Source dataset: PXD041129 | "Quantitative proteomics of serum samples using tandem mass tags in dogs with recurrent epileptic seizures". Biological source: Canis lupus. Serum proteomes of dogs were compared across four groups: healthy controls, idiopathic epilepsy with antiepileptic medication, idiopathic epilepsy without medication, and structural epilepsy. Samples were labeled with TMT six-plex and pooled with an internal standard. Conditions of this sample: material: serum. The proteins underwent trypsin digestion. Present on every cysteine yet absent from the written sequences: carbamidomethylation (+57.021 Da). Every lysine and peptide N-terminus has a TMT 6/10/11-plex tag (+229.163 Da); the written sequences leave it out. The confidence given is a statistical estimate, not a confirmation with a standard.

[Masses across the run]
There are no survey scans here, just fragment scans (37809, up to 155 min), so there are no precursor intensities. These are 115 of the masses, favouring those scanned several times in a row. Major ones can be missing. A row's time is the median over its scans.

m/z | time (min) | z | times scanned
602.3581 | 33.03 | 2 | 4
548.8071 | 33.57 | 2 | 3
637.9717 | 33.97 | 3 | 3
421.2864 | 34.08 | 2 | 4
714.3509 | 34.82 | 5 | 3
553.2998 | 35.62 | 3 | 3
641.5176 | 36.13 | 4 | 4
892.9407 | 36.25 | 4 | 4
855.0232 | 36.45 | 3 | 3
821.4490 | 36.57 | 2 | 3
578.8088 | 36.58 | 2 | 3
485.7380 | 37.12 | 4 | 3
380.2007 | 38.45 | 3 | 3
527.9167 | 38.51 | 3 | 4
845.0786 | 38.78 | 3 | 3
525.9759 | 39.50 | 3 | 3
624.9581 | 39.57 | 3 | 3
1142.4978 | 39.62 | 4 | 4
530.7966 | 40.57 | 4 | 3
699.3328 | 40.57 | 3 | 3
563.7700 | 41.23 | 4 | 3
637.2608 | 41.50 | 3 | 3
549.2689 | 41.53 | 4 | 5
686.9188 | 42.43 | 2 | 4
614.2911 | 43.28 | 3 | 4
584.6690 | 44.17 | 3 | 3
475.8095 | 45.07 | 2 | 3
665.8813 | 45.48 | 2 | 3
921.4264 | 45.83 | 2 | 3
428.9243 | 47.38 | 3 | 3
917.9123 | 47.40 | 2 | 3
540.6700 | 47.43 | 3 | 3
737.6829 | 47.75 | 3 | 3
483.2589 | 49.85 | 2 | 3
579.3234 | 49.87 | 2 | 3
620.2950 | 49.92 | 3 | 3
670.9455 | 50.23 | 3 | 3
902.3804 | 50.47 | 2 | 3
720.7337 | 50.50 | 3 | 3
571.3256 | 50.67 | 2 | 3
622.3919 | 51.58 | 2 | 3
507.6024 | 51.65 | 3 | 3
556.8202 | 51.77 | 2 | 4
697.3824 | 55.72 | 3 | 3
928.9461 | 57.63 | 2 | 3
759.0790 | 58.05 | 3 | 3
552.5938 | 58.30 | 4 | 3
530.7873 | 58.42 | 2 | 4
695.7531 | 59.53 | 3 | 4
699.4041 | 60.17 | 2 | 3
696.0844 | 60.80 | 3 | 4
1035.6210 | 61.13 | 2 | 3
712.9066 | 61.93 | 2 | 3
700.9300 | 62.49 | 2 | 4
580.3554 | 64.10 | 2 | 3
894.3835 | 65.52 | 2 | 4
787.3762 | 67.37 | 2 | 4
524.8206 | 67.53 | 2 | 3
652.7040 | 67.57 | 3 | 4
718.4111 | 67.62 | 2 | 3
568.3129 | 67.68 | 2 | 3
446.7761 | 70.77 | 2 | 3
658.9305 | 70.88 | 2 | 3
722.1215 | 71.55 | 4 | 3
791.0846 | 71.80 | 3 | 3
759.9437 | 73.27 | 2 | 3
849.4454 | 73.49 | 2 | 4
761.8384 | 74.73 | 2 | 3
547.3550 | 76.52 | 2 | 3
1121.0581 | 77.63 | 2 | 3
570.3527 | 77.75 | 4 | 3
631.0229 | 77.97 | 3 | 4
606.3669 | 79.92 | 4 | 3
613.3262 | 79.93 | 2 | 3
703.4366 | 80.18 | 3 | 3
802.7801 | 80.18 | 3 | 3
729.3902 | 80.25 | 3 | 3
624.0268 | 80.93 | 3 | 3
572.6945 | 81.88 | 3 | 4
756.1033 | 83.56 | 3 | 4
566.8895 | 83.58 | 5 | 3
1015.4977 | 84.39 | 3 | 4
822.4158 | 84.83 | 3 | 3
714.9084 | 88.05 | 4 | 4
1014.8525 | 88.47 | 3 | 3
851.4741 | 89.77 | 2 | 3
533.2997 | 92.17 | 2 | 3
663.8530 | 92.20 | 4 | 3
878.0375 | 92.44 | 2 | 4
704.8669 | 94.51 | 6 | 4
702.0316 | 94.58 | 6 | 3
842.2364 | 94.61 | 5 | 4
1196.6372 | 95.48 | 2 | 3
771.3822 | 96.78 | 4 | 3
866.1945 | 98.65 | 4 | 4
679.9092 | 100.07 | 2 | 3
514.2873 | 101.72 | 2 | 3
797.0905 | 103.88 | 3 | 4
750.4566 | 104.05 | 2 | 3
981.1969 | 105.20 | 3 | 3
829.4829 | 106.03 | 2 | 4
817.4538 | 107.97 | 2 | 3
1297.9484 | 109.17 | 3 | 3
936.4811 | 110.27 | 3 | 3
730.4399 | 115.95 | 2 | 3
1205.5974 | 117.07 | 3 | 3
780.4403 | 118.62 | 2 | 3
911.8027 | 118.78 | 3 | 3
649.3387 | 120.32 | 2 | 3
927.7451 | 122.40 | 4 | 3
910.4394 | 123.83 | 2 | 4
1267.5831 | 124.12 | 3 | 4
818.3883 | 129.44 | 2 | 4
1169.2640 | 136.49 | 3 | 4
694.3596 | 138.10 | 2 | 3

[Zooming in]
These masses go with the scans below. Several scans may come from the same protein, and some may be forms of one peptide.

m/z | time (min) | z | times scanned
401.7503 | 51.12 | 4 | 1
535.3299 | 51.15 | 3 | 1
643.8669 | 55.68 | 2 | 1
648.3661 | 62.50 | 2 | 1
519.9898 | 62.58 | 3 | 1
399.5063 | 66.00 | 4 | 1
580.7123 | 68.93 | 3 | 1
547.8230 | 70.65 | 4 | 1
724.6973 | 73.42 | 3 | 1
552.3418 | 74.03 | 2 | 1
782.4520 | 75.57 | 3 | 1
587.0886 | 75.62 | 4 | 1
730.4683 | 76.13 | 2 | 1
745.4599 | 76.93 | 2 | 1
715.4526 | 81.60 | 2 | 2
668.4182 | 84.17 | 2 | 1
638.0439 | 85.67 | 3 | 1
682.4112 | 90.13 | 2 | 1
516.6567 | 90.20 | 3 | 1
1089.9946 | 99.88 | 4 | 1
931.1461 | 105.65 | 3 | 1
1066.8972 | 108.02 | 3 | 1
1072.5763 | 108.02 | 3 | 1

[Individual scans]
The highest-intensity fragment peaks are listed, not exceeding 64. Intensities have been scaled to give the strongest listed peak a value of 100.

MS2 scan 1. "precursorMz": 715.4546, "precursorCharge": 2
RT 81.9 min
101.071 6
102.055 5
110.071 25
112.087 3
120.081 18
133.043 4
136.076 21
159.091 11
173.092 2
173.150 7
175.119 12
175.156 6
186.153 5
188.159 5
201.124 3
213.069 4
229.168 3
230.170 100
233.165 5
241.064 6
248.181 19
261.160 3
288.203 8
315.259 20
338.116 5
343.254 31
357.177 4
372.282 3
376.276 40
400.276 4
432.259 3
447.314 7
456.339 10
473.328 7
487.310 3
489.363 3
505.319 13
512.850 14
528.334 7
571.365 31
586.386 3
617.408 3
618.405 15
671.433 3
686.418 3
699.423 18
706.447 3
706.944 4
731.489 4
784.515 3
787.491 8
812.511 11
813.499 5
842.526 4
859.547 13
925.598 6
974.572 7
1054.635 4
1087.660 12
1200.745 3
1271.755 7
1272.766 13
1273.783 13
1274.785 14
Peak assignments: 376.276 is y1, 505.319 is y2, 618.405 is y3, 731.489 is y4, 859.547 is y5, 974.572 is y6, 1087.660 is y7, 343.254 is b1, 456.339 is b2, 571.365 is b3, 699.423 is b4, 812.511 is b5, 925.598 is b6, 1054.635 is b7, 487.310 is y2-H2O, 842.526 is y5-NH3, 315.259 is a1, 671.433 is a4, 784.515 is a5, 706.447 is precursor-H2O++, 706.944 is precursor-NH3++, 357.177 is IDQ internal, 101.071 is imm(Q), 102.055 is imm(E), 230.170 is intact tag
Suggested sequence: IIDQIIEK 99%

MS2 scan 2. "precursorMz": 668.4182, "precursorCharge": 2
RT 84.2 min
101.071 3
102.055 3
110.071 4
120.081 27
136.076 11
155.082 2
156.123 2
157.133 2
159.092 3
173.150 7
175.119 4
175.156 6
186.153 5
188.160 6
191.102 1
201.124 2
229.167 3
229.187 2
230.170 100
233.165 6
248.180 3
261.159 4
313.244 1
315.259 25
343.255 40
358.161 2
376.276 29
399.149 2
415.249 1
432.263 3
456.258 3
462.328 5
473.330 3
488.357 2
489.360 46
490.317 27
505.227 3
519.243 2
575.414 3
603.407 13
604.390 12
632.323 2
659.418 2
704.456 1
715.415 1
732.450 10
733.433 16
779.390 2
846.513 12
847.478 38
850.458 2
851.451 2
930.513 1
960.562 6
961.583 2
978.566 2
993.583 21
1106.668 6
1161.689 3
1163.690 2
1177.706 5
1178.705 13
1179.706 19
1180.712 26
Peak assignments: 376.276 is y1, 489.360 is y2, 604.390 is y3, 733.433 is y4, 846.513 is y5, 993.583 is y6, 343.255 is b1, 603.407 is b3, 732.450 is b4, 847.478 is b5, 960.562 is b6, 715.415 is y4-H2O, 415.249 is y5-NH3++, 315.259 is a1, 462.328 is a2, 575.414 is a3, 704.456 is a4, 659.418 is precursor-H2O++, 233.165 is FI-CO internal, 261.159 is FI internal, 358.161 is IED internal, 505.227 is FIED internal, 102.055 is imm(E), 120.081 is imm(F), 230.170 is intact tag
Suggested sequence: LFIEDIK 99%

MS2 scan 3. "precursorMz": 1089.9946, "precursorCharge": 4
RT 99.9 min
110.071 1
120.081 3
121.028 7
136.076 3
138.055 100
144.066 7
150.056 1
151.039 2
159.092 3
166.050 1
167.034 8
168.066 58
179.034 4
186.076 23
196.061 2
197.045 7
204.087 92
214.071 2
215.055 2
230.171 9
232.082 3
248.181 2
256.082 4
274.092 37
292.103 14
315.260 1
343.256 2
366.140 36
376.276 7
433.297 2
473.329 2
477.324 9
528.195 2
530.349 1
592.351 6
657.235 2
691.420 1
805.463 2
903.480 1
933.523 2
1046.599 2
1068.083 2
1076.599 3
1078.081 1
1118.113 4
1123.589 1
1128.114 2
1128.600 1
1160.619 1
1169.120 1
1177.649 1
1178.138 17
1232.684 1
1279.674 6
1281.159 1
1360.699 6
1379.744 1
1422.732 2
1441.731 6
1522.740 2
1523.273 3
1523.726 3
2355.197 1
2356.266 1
Peak assignments: 376.276 is y1, 477.324 is y2, 592.351 is y3, 691.420 is y4, 805.463 is y5, 933.523 is y6, 1046.599 is y7, 1232.684 is y8, 1379.744 is y9, 343.256 is b1, 903.480 is b7-NH3, 315.260 is a1, 138.055 is ox HexNAc fragment, 144.066 is ox HexNAc fragment, 168.066 is ox HexNAc-2H2O, 186.076 is ox HexNAc-H2O, 204.087 is ox HexNAc, 274.092 is ox NeuAc-H2O, 292.103 is ox NeuAc, 366.140 is ox HexHexNAc, 528.195 is ox Hex2HexNAc, 657.235 is ox HexHexNAcNeuAc, 1076.599 is Y0++, 1178.138 is Y1++, 1279.674 is Y2++, 1360.699 is Y3++, 1441.731 is Y4++, 120.081 is imm(F), 159.092 is imm(W), 230.171 is intact tag
Suggested sequence: IGN(HexNAc4Hex5NeuAc2)STAFWIQNVDTK 90%

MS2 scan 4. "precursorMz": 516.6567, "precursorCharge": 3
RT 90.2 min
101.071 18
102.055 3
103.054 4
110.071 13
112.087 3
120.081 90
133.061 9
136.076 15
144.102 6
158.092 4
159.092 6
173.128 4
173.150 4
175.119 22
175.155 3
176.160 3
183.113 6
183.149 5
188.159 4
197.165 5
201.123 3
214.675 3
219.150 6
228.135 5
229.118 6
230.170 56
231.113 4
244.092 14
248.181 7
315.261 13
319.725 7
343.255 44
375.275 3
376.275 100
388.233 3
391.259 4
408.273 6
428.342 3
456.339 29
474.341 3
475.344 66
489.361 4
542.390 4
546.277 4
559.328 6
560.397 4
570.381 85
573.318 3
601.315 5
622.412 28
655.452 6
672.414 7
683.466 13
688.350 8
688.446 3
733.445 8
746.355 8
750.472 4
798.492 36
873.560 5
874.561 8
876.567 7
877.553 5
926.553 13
Peak assignments: 376.275 is y1, 475.344 is y2, 622.412 is y3, 750.472 is y4, 343.255 is b1, 456.339 is b2, 570.381 is b3, 683.466 is b4, 798.492 is b5, 926.553 is b6, 733.445 is y4-NH3, 315.261 is a1, 428.342 is a2, 542.390 is a3, 201.123 is ID-CO internal, 228.135 is IN internal, 229.118 is ID internal, 244.092 is DQ internal, 101.071 is imm(Q), 120.081 is imm(F), 230.170 is intact tag
Suggested sequence: LINIDQFVK 99%

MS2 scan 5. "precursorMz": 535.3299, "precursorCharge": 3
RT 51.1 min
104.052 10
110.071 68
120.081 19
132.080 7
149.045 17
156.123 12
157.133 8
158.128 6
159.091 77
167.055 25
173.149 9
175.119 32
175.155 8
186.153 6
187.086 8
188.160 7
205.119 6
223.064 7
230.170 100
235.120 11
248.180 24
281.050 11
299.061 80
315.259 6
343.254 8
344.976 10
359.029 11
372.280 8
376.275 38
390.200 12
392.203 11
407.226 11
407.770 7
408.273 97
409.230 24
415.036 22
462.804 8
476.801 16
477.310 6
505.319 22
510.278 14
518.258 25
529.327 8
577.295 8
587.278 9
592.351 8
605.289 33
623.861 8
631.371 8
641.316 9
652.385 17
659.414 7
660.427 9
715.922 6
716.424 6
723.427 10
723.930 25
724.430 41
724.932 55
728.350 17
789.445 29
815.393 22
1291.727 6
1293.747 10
Peak assignments: 376.275 is y1, 505.319 is y2, 652.385 is y3, 789.445 is y4, 631.371 is y6++, 343.254 is b1, 408.273 is b3++, 476.801 is b4++, 315.259 is a1, 529.327 is precursor-H2O+++, 110.071 is imm(H), 120.081 is imm(F), 230.170 is intact tag
Suggested sequence: IKDHFEK 99%
Probable second peptide in the scan: CQSWSSMTPHR (3+), giving 175.119 is y1, 409.230 is y3, 510.278 is y4, 518.258 is b2, 605.289 is b3, 641.316 is y5, 728.350 is y6

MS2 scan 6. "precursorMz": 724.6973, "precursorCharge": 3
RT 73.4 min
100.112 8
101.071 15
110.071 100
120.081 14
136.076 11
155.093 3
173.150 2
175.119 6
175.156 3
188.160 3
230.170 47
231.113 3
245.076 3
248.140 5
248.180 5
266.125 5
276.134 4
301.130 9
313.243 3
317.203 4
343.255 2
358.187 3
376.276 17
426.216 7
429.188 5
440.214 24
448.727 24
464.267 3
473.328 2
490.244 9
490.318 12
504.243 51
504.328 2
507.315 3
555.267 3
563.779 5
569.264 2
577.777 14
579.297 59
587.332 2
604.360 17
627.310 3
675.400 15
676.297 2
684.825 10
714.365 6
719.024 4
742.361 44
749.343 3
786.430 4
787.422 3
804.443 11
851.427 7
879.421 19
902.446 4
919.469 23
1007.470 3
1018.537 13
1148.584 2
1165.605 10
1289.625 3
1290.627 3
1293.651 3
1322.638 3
Peak assignments: 376.276 is y1, 490.318 is y2, 604.360 is y3, 675.400 is y4, 804.443 is y5, 919.469 is y6, 1018.537 is y7, 1165.605 is y8, 317.203 is b1, 464.267 is b2, 579.297 is b3, 742.361 is b4, 879.421 is b5, 440.214 is b5++, 1007.470 is b6, 504.243 is b6++, 577.777 is b7++, 627.310 is b8++, 684.825 is b9++, 749.343 is b10++, 587.332 is y3-NH3, 786.430 is y5-H2O, 787.422 is y5-NH3, 902.446 is y6-NH3, 1148.584 is y8-NH3, 569.264 is b7-NH3++, 714.365 is a4, 851.427 is a5, 719.024 is precursor-NH3+++, 245.076 is DE internal, 248.140 is QF-CO internal, 266.125 is HQ internal, 276.134 is QF internal, 301.130 is YH internal, 429.188 is YHQ internal, 101.071 is imm(Q), 110.071 is imm(H), 120.081 is imm(F), 136.076 is imm(Y), 230.170 is intact tag
Suggested sequence: SFDYHQFVDEANNK 99%

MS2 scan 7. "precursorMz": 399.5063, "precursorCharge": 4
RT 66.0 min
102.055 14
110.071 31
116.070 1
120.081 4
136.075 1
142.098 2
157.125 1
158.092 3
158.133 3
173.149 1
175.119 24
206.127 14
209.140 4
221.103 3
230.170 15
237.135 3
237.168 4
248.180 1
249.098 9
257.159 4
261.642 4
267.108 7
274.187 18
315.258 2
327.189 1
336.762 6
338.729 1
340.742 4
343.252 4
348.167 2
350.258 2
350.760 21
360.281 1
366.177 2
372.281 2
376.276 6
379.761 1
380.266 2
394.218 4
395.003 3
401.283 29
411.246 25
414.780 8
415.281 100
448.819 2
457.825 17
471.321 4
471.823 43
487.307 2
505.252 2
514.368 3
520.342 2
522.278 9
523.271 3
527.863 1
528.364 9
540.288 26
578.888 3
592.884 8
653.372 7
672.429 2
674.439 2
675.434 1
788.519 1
Peak assignments: 175.119 is y1, 274.187 is y2, 411.246 is y3, 206.127 is y3++, 540.288 is y4, 653.372 is y5, 327.189 is y5++, 343.252 is b1, 350.760 is b2++, 415.281 is b3++, 471.823 is b4++, 528.364 is b5++, 592.884 is b6++, 158.092 is y1-NH3, 257.159 is y2-NH3, 394.218 is y3-NH3, 522.278 is y4-H2O, 261.642 is y4-H2O++, 315.258 is a1, 395.003 is precursor-H2O++++, 209.140 is HV-CO internal, 237.135 is HV internal, 249.098 is EH-H2O internal, 267.108 is EH internal, 348.167 is EHV-H2O internal, 366.177 is EHV internal, 487.307 is KE internal, 102.055 is imm(E), 110.071 is imm(H), 230.170 is intact tag
Suggested sequence: IKEIIEHVR 99%

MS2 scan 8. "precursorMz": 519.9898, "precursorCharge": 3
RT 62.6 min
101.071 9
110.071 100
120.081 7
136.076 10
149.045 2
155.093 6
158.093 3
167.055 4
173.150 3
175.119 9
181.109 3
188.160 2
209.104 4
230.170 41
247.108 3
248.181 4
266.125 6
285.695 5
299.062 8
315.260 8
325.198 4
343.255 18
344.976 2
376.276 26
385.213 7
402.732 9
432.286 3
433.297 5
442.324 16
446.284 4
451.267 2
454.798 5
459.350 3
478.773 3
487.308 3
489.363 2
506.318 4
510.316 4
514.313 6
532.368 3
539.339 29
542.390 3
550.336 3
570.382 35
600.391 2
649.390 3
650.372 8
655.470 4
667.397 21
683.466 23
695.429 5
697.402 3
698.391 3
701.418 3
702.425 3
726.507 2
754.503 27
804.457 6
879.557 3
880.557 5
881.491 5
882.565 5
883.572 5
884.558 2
Peak assignments: 376.276 is y1, 539.339 is y2, 667.397 is y3, 804.457 is y4, 402.732 is y4++, 343.255 is b1, 442.324 is b2, 570.382 is b3, 683.466 is b4, 754.503 is b5, 446.284 is b6++, 510.316 is b7++, 649.390 is y3-H2O, 650.372 is y3-NH3, 315.260 is a1, 542.390 is a3, 655.470 is a4, 726.507 is a5, 514.313 is precursor-NH3+++, 181.109 is AH-CO internal, 209.104 is AH internal, 266.125 is HQ internal, 101.071 is imm(Q), 110.071 is imm(H), 136.076 is imm(Y), 230.170 is intact tag
Suggested sequence: LVQLAHQYK 99%

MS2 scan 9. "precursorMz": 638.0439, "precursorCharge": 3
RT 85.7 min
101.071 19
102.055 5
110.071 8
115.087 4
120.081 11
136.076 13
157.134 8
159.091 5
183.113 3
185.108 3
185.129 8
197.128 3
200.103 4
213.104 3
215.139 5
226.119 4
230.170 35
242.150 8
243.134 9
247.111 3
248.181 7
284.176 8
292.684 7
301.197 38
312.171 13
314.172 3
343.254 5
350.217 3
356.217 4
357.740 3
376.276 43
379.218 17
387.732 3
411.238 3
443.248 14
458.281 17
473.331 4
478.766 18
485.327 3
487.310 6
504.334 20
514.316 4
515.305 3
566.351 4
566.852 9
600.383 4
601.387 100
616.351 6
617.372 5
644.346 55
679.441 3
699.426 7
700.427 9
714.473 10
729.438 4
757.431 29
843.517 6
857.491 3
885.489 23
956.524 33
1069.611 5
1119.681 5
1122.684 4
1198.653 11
Peak assignments: 376.276 is y1, 504.334 is y2, 601.387 is y3, 301.197 is y3++, 714.473 is y4, 357.740 is y4++, 843.517 is y5, 343.254 is b1, 458.281 is b2, 515.305 is b3, 644.346 is b4, 757.431 is b5, 885.489 is b6, 956.524 is b7, 1069.611 is b8, 1198.653 is b9, 292.684 is y3-NH3++, 487.310 is a3, 616.351 is a4, 729.438 is a5, 857.491 is a6, 157.134 is AL-CO internal, 185.129 is AL internal, 200.103 is QA internal, 215.139 is EI-CO internal, 226.119 is PQ internal, 242.150 is IQ internal, 243.134 is EI internal, 314.172 is ALE internal, 356.217 is LEL internal, 101.071 is imm(Q), 102.055 is imm(E), 230.170 is intact tag
Suggested sequence: LN(deam)GEIQALELPQK 99%

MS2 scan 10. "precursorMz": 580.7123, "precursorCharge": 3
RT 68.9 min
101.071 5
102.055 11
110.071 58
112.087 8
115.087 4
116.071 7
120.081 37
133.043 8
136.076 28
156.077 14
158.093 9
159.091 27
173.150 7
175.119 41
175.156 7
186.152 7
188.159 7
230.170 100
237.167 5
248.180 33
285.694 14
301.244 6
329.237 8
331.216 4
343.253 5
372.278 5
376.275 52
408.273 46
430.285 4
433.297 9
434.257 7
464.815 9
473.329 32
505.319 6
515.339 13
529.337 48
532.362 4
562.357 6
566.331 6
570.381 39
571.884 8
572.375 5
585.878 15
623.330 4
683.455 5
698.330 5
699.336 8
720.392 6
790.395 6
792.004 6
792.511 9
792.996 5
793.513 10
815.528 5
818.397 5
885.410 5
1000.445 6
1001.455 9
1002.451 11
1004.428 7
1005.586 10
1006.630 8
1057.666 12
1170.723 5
Peak assignments: 376.275 is y1, 473.329 is y2, 237.167 is y2++, 570.381 is y3, 285.694 is y3++, 343.253 is b1, 408.273 is b3++, 464.815 is b4++, 1057.666 is b5, 529.337 is b5++, 585.878 is b6++, 102.055 is imm(E), 230.170 is intact tag
Suggested sequence: LKDIEIPPK 99%

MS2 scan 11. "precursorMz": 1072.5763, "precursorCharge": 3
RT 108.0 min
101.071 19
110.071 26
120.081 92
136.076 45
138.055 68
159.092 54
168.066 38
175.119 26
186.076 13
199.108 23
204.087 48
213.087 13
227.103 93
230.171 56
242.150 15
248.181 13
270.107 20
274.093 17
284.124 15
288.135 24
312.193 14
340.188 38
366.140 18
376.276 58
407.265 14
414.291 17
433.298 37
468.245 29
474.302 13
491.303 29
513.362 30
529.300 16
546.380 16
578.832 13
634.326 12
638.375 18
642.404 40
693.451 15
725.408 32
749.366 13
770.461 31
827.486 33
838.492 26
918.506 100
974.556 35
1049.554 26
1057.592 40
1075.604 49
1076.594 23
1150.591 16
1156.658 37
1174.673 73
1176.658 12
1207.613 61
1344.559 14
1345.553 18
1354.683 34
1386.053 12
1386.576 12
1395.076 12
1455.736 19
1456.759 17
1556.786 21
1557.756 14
Peak assignments: 175.119 is y1, 474.302 is y4, 918.506 is y8, 1049.554 is y9, 1150.591 is y10, 1207.613 is y11, 1354.683 is y12, 1455.736 is y13, 1556.786 is y14, 414.291 is b2, 513.362 is b3, 642.404 is b4, 770.461 is b5, 827.486 is b6, 974.556 is b7, 1075.604 is b8, 1174.673 is b9, 1057.592 is b8-H2O, 1156.658 is b9-H2O, 242.150 is IQ internal, 101.071 is imm(Q), 120.081 is imm(F), 230.171 is intact tag
Suggested sequence: ALVEQGFTVP(ox)EIQTTFGTMPAFEVSLR via the M+2 peak 90%

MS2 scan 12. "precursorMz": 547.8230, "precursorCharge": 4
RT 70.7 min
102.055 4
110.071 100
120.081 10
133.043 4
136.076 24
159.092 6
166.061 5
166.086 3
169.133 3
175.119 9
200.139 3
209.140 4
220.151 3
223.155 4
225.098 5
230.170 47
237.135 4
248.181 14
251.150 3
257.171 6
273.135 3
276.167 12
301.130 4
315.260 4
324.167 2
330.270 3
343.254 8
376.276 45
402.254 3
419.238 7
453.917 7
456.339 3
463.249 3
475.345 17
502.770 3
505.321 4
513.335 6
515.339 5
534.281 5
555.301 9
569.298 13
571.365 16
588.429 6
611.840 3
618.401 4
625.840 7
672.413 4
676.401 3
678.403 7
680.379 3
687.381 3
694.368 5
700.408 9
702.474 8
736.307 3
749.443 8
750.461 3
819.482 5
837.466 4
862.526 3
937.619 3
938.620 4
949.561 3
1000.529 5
Peak assignments: 376.276 is y1, 475.345 is y2, 588.429 is y3, 702.474 is y4, 676.401 is y9++, 343.254 is b1, 456.339 is b2, 571.365 is b3, 700.408 is b4, 837.466 is b5, 419.238 is b5++, 1000.529 is b6, 569.298 is b7++, 625.840 is b8++, 694.368 is b9++, 463.249 is b9+++, 534.281 is b11+++, 315.260 is a1, 672.413 is a4, 209.140 is HV-CO internal, 223.155 is HI-CO internal, 237.135 is HV internal, 251.150 is HI internal, 273.135 is HY-CO internal, 301.130 is HY internal, 102.055 is imm(E), 110.071 is imm(H), 136.076 is imm(Y), 230.170 is intact tag
Suggested sequence: ILDEHYHIHVNLVK 99%

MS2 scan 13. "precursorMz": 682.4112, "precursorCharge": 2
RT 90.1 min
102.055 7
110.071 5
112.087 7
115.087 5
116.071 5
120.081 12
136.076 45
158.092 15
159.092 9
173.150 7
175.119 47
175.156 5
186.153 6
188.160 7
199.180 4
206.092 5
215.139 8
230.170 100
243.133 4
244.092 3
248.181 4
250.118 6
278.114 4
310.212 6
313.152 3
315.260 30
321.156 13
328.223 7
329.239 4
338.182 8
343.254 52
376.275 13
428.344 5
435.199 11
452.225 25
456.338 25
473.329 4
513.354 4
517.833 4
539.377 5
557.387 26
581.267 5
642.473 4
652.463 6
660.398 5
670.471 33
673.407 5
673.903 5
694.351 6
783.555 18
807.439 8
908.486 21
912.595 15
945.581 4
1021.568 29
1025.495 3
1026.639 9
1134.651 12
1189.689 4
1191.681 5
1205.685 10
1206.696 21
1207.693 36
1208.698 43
Peak assignments: 175.119 is y1, 338.182 is y2, 452.225 is y3, 581.267 is y4, 694.351 is y5, 807.439 is y6, 908.486 is y7, 1021.568 is y8, 343.254 is b1, 456.338 is b2, 557.387 is b3, 670.471 is b4, 783.555 is b5, 912.595 is b6, 1026.639 is b7, 158.092 is y1-NH3, 321.156 is y2-NH3, 435.199 is y3-NH3, 539.377 is b3-H2O, 652.463 is b4-H2O, 315.260 is a1, 428.344 is a2, 642.473 is a4, 673.407 is precursor-H2O++, 673.903 is precursor-NH3++, 215.139 is IT internal, 243.133 is IE internal, 244.092 is EN internal, 250.118 is NY-CO internal, 278.114 is NY internal, 310.212 is ITL-H2O internal, 328.223 is ITL internal, 102.055 is imm(E), 112.087 is imm(R-NH3), 136.076 is imm(Y), 230.170 is intact tag
Suggested sequence: LITLIENYR 99%

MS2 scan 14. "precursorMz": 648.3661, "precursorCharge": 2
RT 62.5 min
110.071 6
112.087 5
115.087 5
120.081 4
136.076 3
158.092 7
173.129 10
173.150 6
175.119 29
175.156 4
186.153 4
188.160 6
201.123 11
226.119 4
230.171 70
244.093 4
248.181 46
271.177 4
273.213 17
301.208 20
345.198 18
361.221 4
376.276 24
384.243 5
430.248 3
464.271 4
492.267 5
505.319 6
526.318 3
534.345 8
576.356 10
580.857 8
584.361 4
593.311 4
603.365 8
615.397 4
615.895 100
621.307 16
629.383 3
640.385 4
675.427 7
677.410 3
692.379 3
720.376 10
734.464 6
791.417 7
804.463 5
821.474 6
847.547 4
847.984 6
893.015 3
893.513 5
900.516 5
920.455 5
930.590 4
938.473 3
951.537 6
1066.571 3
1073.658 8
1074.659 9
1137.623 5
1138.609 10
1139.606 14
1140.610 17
Peak assignments: 376.276 is y1, 505.319 is y2, 576.356 is y3, 675.427 is y4, 804.463 is y5, 951.537 is y6, 345.198 is b1, 492.267 is b2, 621.307 is b3, 720.376 is b4, 791.417 is b5, 920.455 is b6, 464.271 is a2, 593.311 is a3, 692.379 is a4, 120.081 is imm(F), 230.171 is intact tag
Suggested sequence: DFEVAEK 99%

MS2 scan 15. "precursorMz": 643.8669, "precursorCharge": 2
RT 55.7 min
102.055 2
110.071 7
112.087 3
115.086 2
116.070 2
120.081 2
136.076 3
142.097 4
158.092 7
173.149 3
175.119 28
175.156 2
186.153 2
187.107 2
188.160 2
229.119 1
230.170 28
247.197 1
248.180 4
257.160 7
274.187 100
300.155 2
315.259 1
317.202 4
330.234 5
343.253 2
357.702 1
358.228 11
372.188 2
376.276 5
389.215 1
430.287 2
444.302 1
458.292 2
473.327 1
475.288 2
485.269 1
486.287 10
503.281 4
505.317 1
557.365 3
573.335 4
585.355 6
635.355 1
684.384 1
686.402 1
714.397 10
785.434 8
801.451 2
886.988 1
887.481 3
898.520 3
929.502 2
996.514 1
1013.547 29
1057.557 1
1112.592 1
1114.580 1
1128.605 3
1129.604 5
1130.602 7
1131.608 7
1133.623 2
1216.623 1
Peak assignments: 175.119 is y1, 274.187 is y2, 389.215 is y3, 573.335 is y5, 801.451 is y7, 929.502 is y8, 358.228 is b1, 486.287 is b2, 585.355 is b3, 714.397 is b4, 785.434 is b5, 898.520 is b6, 1013.547 is b7, 158.092 is y1-NH3, 257.160 is y2-NH3, 372.188 is y3-NH3, 485.269 is y4-NH3, 996.514 is b7-NH3, 330.234 is a1, 458.292 is a2, 557.365 is a3, 686.402 is a4, 635.355 is precursor-NH3++, 229.119 is VE internal, 300.155 is VEA internal, 102.055 is imm(E), 112.087 is imm(R-NH3), 230.170 is intact tag
Suggested sequence: QQVEALDVR 99%

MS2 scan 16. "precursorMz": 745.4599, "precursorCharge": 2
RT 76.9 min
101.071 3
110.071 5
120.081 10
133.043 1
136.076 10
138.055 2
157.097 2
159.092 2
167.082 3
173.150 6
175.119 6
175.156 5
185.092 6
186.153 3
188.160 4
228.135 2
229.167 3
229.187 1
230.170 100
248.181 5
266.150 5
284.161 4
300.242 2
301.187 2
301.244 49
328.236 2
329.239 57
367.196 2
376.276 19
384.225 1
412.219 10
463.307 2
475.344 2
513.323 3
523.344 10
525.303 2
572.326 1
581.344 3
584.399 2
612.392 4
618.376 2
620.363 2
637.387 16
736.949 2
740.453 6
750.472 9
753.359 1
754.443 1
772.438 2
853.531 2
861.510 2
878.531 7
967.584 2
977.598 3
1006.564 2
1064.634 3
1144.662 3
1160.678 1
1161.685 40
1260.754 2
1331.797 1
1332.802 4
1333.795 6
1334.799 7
Peak assignments: 376.276 is y1, 523.344 is y2, 637.387 is y3, 750.472 is y4, 878.531 is y5, 977.598 is y6, 1064.634 is y7, 1161.685 is y8, 581.344 is y8++, 329.239 is b1, 513.323 is b3, 612.392 is b4, 740.453 is b5, 853.531 is b6, 967.584 is b7, 620.363 is y3-NH3, 861.510 is y5-NH3, 1144.662 is y8-NH3, 301.244 is a1, 584.399 is a4, 736.949 is precursor-NH3++, 157.097 is PS-CO internal, 167.082 is PS-H2O internal, 185.092 is PS internal, 228.135 is VQ internal, 266.150 is PSV-H2O internal, 284.161 is PSV internal, 412.219 is PSVQ internal, 525.303 is PSVQI internal, 101.071 is imm(Q), 120.081 is imm(F), 230.170 is intact tag
Suggested sequence: VPSVQINFK 99%

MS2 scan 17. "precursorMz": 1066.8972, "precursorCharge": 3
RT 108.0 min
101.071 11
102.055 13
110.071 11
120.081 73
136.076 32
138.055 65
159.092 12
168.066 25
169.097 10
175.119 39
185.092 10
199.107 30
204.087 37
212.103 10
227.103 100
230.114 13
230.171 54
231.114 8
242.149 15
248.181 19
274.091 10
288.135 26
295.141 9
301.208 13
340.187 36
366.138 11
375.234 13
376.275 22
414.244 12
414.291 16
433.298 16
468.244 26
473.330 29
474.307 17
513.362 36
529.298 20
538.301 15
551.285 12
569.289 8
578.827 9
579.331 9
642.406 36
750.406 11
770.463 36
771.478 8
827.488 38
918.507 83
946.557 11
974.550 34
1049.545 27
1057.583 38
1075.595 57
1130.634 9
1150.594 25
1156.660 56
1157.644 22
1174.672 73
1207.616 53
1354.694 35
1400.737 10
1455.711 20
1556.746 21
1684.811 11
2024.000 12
Peak assignments: 175.119 is y1, 375.234 is y3, 474.307 is y4, 750.406 is y6, 918.507 is y8, 1049.545 is y9, 1150.594 is y10, 1207.616 is y11, 1354.694 is y12, 1455.711 is y13, 1684.811 is y15, 2024.000 is y18, 301.208 is b1, 414.291 is b2, 513.362 is b3, 642.406 is b4, 770.463 is b5, 827.488 is b6, 974.550 is b7, 1075.595 is b8, 1174.672 is b9, 1400.737 is b11, 1057.583 is b8-H2O, 1156.660 is b9-H2O, 1157.644 is b9-NH3, 946.557 is a7, 169.097 is PA internal, 199.107 is PE-CO internal, 212.103 is QT-H2O internal, 227.103 is PE internal, 230.114 is QT internal, 242.149 is IQ internal, 340.187 is PEI internal, 468.244 is PEIQ internal, 101.071 is imm(Q), 102.055 is imm(E), 120.081 is imm(F), 230.171 is intact tag
Suggested sequence: ALVEQGFTVPEIQTTFGTMPAFEVSLR via the M+1 peak 99%

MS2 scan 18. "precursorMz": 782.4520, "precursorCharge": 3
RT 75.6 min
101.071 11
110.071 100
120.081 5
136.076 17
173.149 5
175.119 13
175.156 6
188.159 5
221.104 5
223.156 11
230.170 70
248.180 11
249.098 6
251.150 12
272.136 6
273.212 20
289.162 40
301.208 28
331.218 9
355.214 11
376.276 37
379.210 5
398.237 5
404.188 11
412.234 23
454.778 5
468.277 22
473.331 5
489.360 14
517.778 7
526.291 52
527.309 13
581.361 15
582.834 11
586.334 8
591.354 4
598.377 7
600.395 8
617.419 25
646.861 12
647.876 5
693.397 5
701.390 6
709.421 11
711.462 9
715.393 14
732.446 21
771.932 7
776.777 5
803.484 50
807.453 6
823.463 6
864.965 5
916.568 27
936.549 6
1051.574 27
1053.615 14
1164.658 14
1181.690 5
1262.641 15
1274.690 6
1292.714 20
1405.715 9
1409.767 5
Peak assignments: 376.276 is y1, 489.360 is y2, 617.419 is y3, 732.446 is y4, 803.484 is y5, 916.568 is y6, 1181.690 is y8, 331.218 is b1, 468.277 is b2, 581.361 is b3, 709.421 is b4, 355.214 is b4++, 823.463 is b5, 412.234 is b5++, 936.549 is b6, 1051.574 is b7, 526.291 is b7++, 1164.658 is b8, 582.834 is b8++, 1292.714 is b9, 646.861 is b9++, 715.393 is b10++, 771.932 is b11++, 807.453 is b12++, 864.965 is b13++, 600.395 is y3-NH3, 517.778 is b7-NH3++, 776.777 is precursor-NH3+++, 223.156 is HI-CO internal, 251.150 is HI internal, 379.210 is HIQ internal, 101.071 is imm(Q), 110.071 is imm(H), 230.170 is intact tag
Suggested sequence: THIQNIDIQHLADQLK 99%
Probable second peptide in the scan: APSLLIYGDDNR (2+), giving 175.119 is y1, 289.162 is y2, 404.188 is y3, 598.377 is b4, 711.462 is b5, 1262.641 is y11, 1274.690 is b10

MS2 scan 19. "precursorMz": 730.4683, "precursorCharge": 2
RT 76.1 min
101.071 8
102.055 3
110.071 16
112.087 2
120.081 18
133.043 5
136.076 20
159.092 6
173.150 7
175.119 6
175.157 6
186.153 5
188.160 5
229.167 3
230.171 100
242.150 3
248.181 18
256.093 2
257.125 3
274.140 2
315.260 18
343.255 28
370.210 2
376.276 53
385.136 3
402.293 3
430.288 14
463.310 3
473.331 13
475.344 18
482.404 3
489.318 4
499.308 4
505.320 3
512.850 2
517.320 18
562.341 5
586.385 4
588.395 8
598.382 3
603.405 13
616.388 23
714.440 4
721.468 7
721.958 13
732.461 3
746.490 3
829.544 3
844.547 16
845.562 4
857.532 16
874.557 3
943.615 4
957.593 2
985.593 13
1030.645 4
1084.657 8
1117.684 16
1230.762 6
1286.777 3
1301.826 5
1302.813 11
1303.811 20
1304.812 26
Peak assignments: 376.276 is y1, 475.344 is y2, 603.405 is y3, 844.547 is y5, 943.615 is y6, 1030.645 is y7, 1117.684 is y8, 343.255 is b1, 430.288 is b2, 517.320 is b3, 616.388 is b4, 857.532 is b6, 985.593 is b7, 1084.657 is b8, 714.440 is y4-NH3, 499.308 is b3-H2O, 598.382 is b4-H2O, 315.260 is a1, 402.293 is a2, 588.395 is a4, 957.593 is a7, 721.468 is precursor-H2O++, 721.958 is precursor-NH3++, 242.150 is LQ internal, 257.125 is QQ internal, 274.140 is SSV internal, 370.210 is LQQ internal, 101.071 is imm(Q), 230.171 is intact tag
Suggested sequence: LSSVLQQVK 99%

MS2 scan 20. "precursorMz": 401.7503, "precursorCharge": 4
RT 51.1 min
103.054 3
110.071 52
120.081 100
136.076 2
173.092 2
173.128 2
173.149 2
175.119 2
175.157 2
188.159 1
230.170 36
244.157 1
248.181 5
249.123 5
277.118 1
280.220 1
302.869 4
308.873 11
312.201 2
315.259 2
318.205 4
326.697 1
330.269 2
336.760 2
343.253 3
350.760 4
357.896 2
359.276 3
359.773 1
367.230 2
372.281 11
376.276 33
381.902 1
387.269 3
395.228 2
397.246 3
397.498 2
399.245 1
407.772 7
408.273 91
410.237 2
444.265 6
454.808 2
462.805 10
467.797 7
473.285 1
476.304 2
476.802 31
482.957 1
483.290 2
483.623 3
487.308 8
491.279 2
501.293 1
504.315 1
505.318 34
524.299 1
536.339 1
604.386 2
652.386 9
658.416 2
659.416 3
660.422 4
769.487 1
The same neutral mass as scan 5, at another charge and at about the same time. Recurring here: scan 5's b1, b3++, b4++, y1, y2 and y3.
Peak assignments: 376.276 is y1, 505.318 is y2, 652.386 is y3, 326.697 is y3++, 395.228 is y4++, 343.253 is b1, 350.760 is b2++, 408.273 is b3++, 476.802 is b4++, 318.205 is b4+++, 367.230 is b5+++, 410.237 is b6+++, 487.308 is y2-H2O, 244.157 is y2-H2O++, 467.797 is b4-H2O++, 315.259 is a1, 397.246 is precursor-H2O++++, 249.123 is FE-CO internal, 277.118 is FE internal, 110.071 is imm(H), 120.081 is imm(F), 230.170 is intact tag, 397.498 is precursor-H2O++++ 13C
Suggested sequence: IKDHFEK 99%

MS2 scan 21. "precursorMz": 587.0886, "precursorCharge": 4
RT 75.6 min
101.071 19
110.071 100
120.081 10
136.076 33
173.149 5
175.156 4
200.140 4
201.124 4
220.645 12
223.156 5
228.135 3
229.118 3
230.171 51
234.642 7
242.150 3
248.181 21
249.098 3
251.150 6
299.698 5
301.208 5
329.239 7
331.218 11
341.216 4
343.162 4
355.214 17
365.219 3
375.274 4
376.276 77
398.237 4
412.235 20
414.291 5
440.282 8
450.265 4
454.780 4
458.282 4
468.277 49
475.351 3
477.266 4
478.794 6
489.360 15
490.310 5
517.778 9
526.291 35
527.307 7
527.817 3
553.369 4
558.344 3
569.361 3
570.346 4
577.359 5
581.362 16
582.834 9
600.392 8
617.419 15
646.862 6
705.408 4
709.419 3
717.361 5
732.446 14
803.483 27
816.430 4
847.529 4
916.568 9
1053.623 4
The same neutral mass as scan 18, at another charge and at about the same time. The peaks in common include scan 18's b8++, b9++, y1, y2, y3, y4, y5 and y6.
Peak assignments: 376.276 is y1, 489.360 is y2, 617.419 is y3, 732.446 is y4, 803.483 is y5, 916.568 is y6, 1053.623 is y7, 705.408 is y10++, 331.218 is b1, 468.277 is b2, 234.642 is b2++, 581.362 is b3, 709.419 is b4, 355.214 is b4++, 412.235 is b5++, 526.291 is b7++, 582.834 is b8++, 646.862 is b9++, 477.266 is b10+++, 600.392 is y3-NH3, 450.265 is b2-H2O, 517.778 is b7-NH3++, 440.282 is a2, 553.369 is a3, 200.140 is NI-CO internal, 201.124 is ID-CO internal, 223.156 is HI-CO internal, 228.135 is NI internal, 229.118 is ID internal, 242.150 is IQ internal, 251.150 is HI internal, 343.162 is NID internal, 101.071 is imm(Q), 110.071 is imm(H), 230.171 is intact tag
Suggested sequence: THIQNIDIQHLADQLK 99%

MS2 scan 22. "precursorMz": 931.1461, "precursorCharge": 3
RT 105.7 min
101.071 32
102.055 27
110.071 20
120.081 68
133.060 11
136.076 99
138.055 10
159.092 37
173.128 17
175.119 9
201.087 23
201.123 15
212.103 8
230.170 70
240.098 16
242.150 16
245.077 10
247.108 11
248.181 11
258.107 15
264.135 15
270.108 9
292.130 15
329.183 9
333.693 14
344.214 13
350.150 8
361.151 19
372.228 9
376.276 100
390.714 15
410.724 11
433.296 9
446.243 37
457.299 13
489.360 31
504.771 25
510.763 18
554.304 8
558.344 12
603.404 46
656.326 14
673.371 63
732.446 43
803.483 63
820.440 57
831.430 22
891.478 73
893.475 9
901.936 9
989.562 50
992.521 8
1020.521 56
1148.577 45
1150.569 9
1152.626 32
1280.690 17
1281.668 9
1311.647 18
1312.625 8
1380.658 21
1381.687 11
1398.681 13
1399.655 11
Peak assignments: 376.276 is y1, 489.360 is y2, 603.404 is y3, 732.446 is y4, 803.483 is y5, 989.562 is y6, 1152.626 is y7, 1280.690 is y8, 344.214 is b1, 457.299 is b2, 558.344 is b3, 673.371 is b4, 820.440 is b5, 891.478 is b6, 1020.521 is b7, 1148.577 is b8, 1311.647 is b9, 1398.681 is b10, 1380.658 is b10-H2O, 992.521 is a7, 173.128 is SI-CO internal, 201.087 is AE internal, 201.123 is SI internal, 240.098 is EQ-H2O internal, 242.150 is IQ internal, 258.107 is EQ internal, 264.135 is QY-CO internal, 292.130 is QY internal, 329.183 is SIQ internal, 350.150 is YW internal, 101.071 is imm(Q), 102.055 is imm(E), 120.081 is imm(F), 136.076 is imm(Y), 159.092 is imm(W), 230.170 is intact tag
Suggested sequence: NLTDFAEQYSIQYWAENLK 99%

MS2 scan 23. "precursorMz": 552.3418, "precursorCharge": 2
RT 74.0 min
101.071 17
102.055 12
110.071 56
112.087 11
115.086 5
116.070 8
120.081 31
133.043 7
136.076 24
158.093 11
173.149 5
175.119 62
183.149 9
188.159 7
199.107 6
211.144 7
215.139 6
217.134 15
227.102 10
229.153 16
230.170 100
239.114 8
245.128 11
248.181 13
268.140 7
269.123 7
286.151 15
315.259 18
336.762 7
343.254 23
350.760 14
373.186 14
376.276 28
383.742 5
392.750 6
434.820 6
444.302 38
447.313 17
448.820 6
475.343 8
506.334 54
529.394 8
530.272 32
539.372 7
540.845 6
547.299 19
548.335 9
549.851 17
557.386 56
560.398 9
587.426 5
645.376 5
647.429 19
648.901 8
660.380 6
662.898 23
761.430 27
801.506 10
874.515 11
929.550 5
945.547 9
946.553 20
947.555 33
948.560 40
Peak assignments: 175.119 is y1, 547.299 is y4, 660.380 is y5, 761.430 is y6, 343.254 is b1, 444.302 is b2, 557.386 is b3, 801.506 is b5, 158.093 is y1-NH3, 286.151 is y2-NH3, 530.272 is y4-NH3, 539.372 is b3-H2O, 315.259 is a1, 529.394 is a3, 373.186 is PFQ internal, 101.071 is imm(Q), 112.087 is imm(R-NH3), 120.081 is imm(F), 230.170 is intact tag
Suggested sequence: ITIPFQR 98%

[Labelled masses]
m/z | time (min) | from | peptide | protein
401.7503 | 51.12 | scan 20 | IKDHFEK | APOB
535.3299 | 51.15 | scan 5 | IKDHFEK | APOB
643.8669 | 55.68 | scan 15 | QQVEALDVR | APOB
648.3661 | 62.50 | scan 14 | DFEVAEK | APOB
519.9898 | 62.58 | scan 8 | LVQLAHQYK | APOB
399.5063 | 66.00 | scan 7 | IKEIIEHVR | APOB
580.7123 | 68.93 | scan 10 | LKDIEIPPK | APOB
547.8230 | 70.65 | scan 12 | ILDEHYHIHVNLVK | APOB
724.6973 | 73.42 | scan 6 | SFDYHQFVDEANNK | APOB
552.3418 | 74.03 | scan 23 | ITIPFQR | APOB
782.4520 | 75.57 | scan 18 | THIQNIDIQHLADQLK | APOB
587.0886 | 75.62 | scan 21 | THIQNIDIQHLADQLK | APOB
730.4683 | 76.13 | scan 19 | LSSVLQQVK | APOB
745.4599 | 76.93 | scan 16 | VPSVQINFK | APOB
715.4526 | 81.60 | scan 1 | IIDQIIEK | APOB
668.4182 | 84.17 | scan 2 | LFIEDIK | APOB
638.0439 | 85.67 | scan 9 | LN(deam)GEIQALELPQK | APOB
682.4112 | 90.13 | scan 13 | LITLIENYR | APOB
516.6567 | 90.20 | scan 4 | LINIDQFVK | APOB
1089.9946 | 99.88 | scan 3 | IGN(HexNAc4Hex5NeuAc2)STAFWIQNVDTK | APOB
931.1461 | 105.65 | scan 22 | NLTDFAEQYSIQYWAENLK | APOB
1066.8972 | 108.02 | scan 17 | ALVEQGFTVPEIQTTFGTMPAFEVSLR via the M+1 peak | APOB
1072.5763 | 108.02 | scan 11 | ALVEQGFTVP(ox)EIQTTFGTMPAFEVSLR via the M+2 peak | APOB

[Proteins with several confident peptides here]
- Scans 1, 2, 3, 4, 5, 6, 7, 8, 9, 10, 11, 12, 13, 14, 15, 16, 17, 18, 19, 20, 21, 22 and 23: 20 peptides of Apolipoprotein B (APOB, A0A8I3S4D1). These scans cover residues 2096-2104, 2137-2145, 2196-2203, 2206-2219, 2236-2250, 2266-2290, 2298-2313, 2322-2328, 2356-2364, 2372-2387, 2424-2437, 2445-2457, 2463-2469, 2555-2600, 2621-2629 and 2631-2639 of its 4446 residues.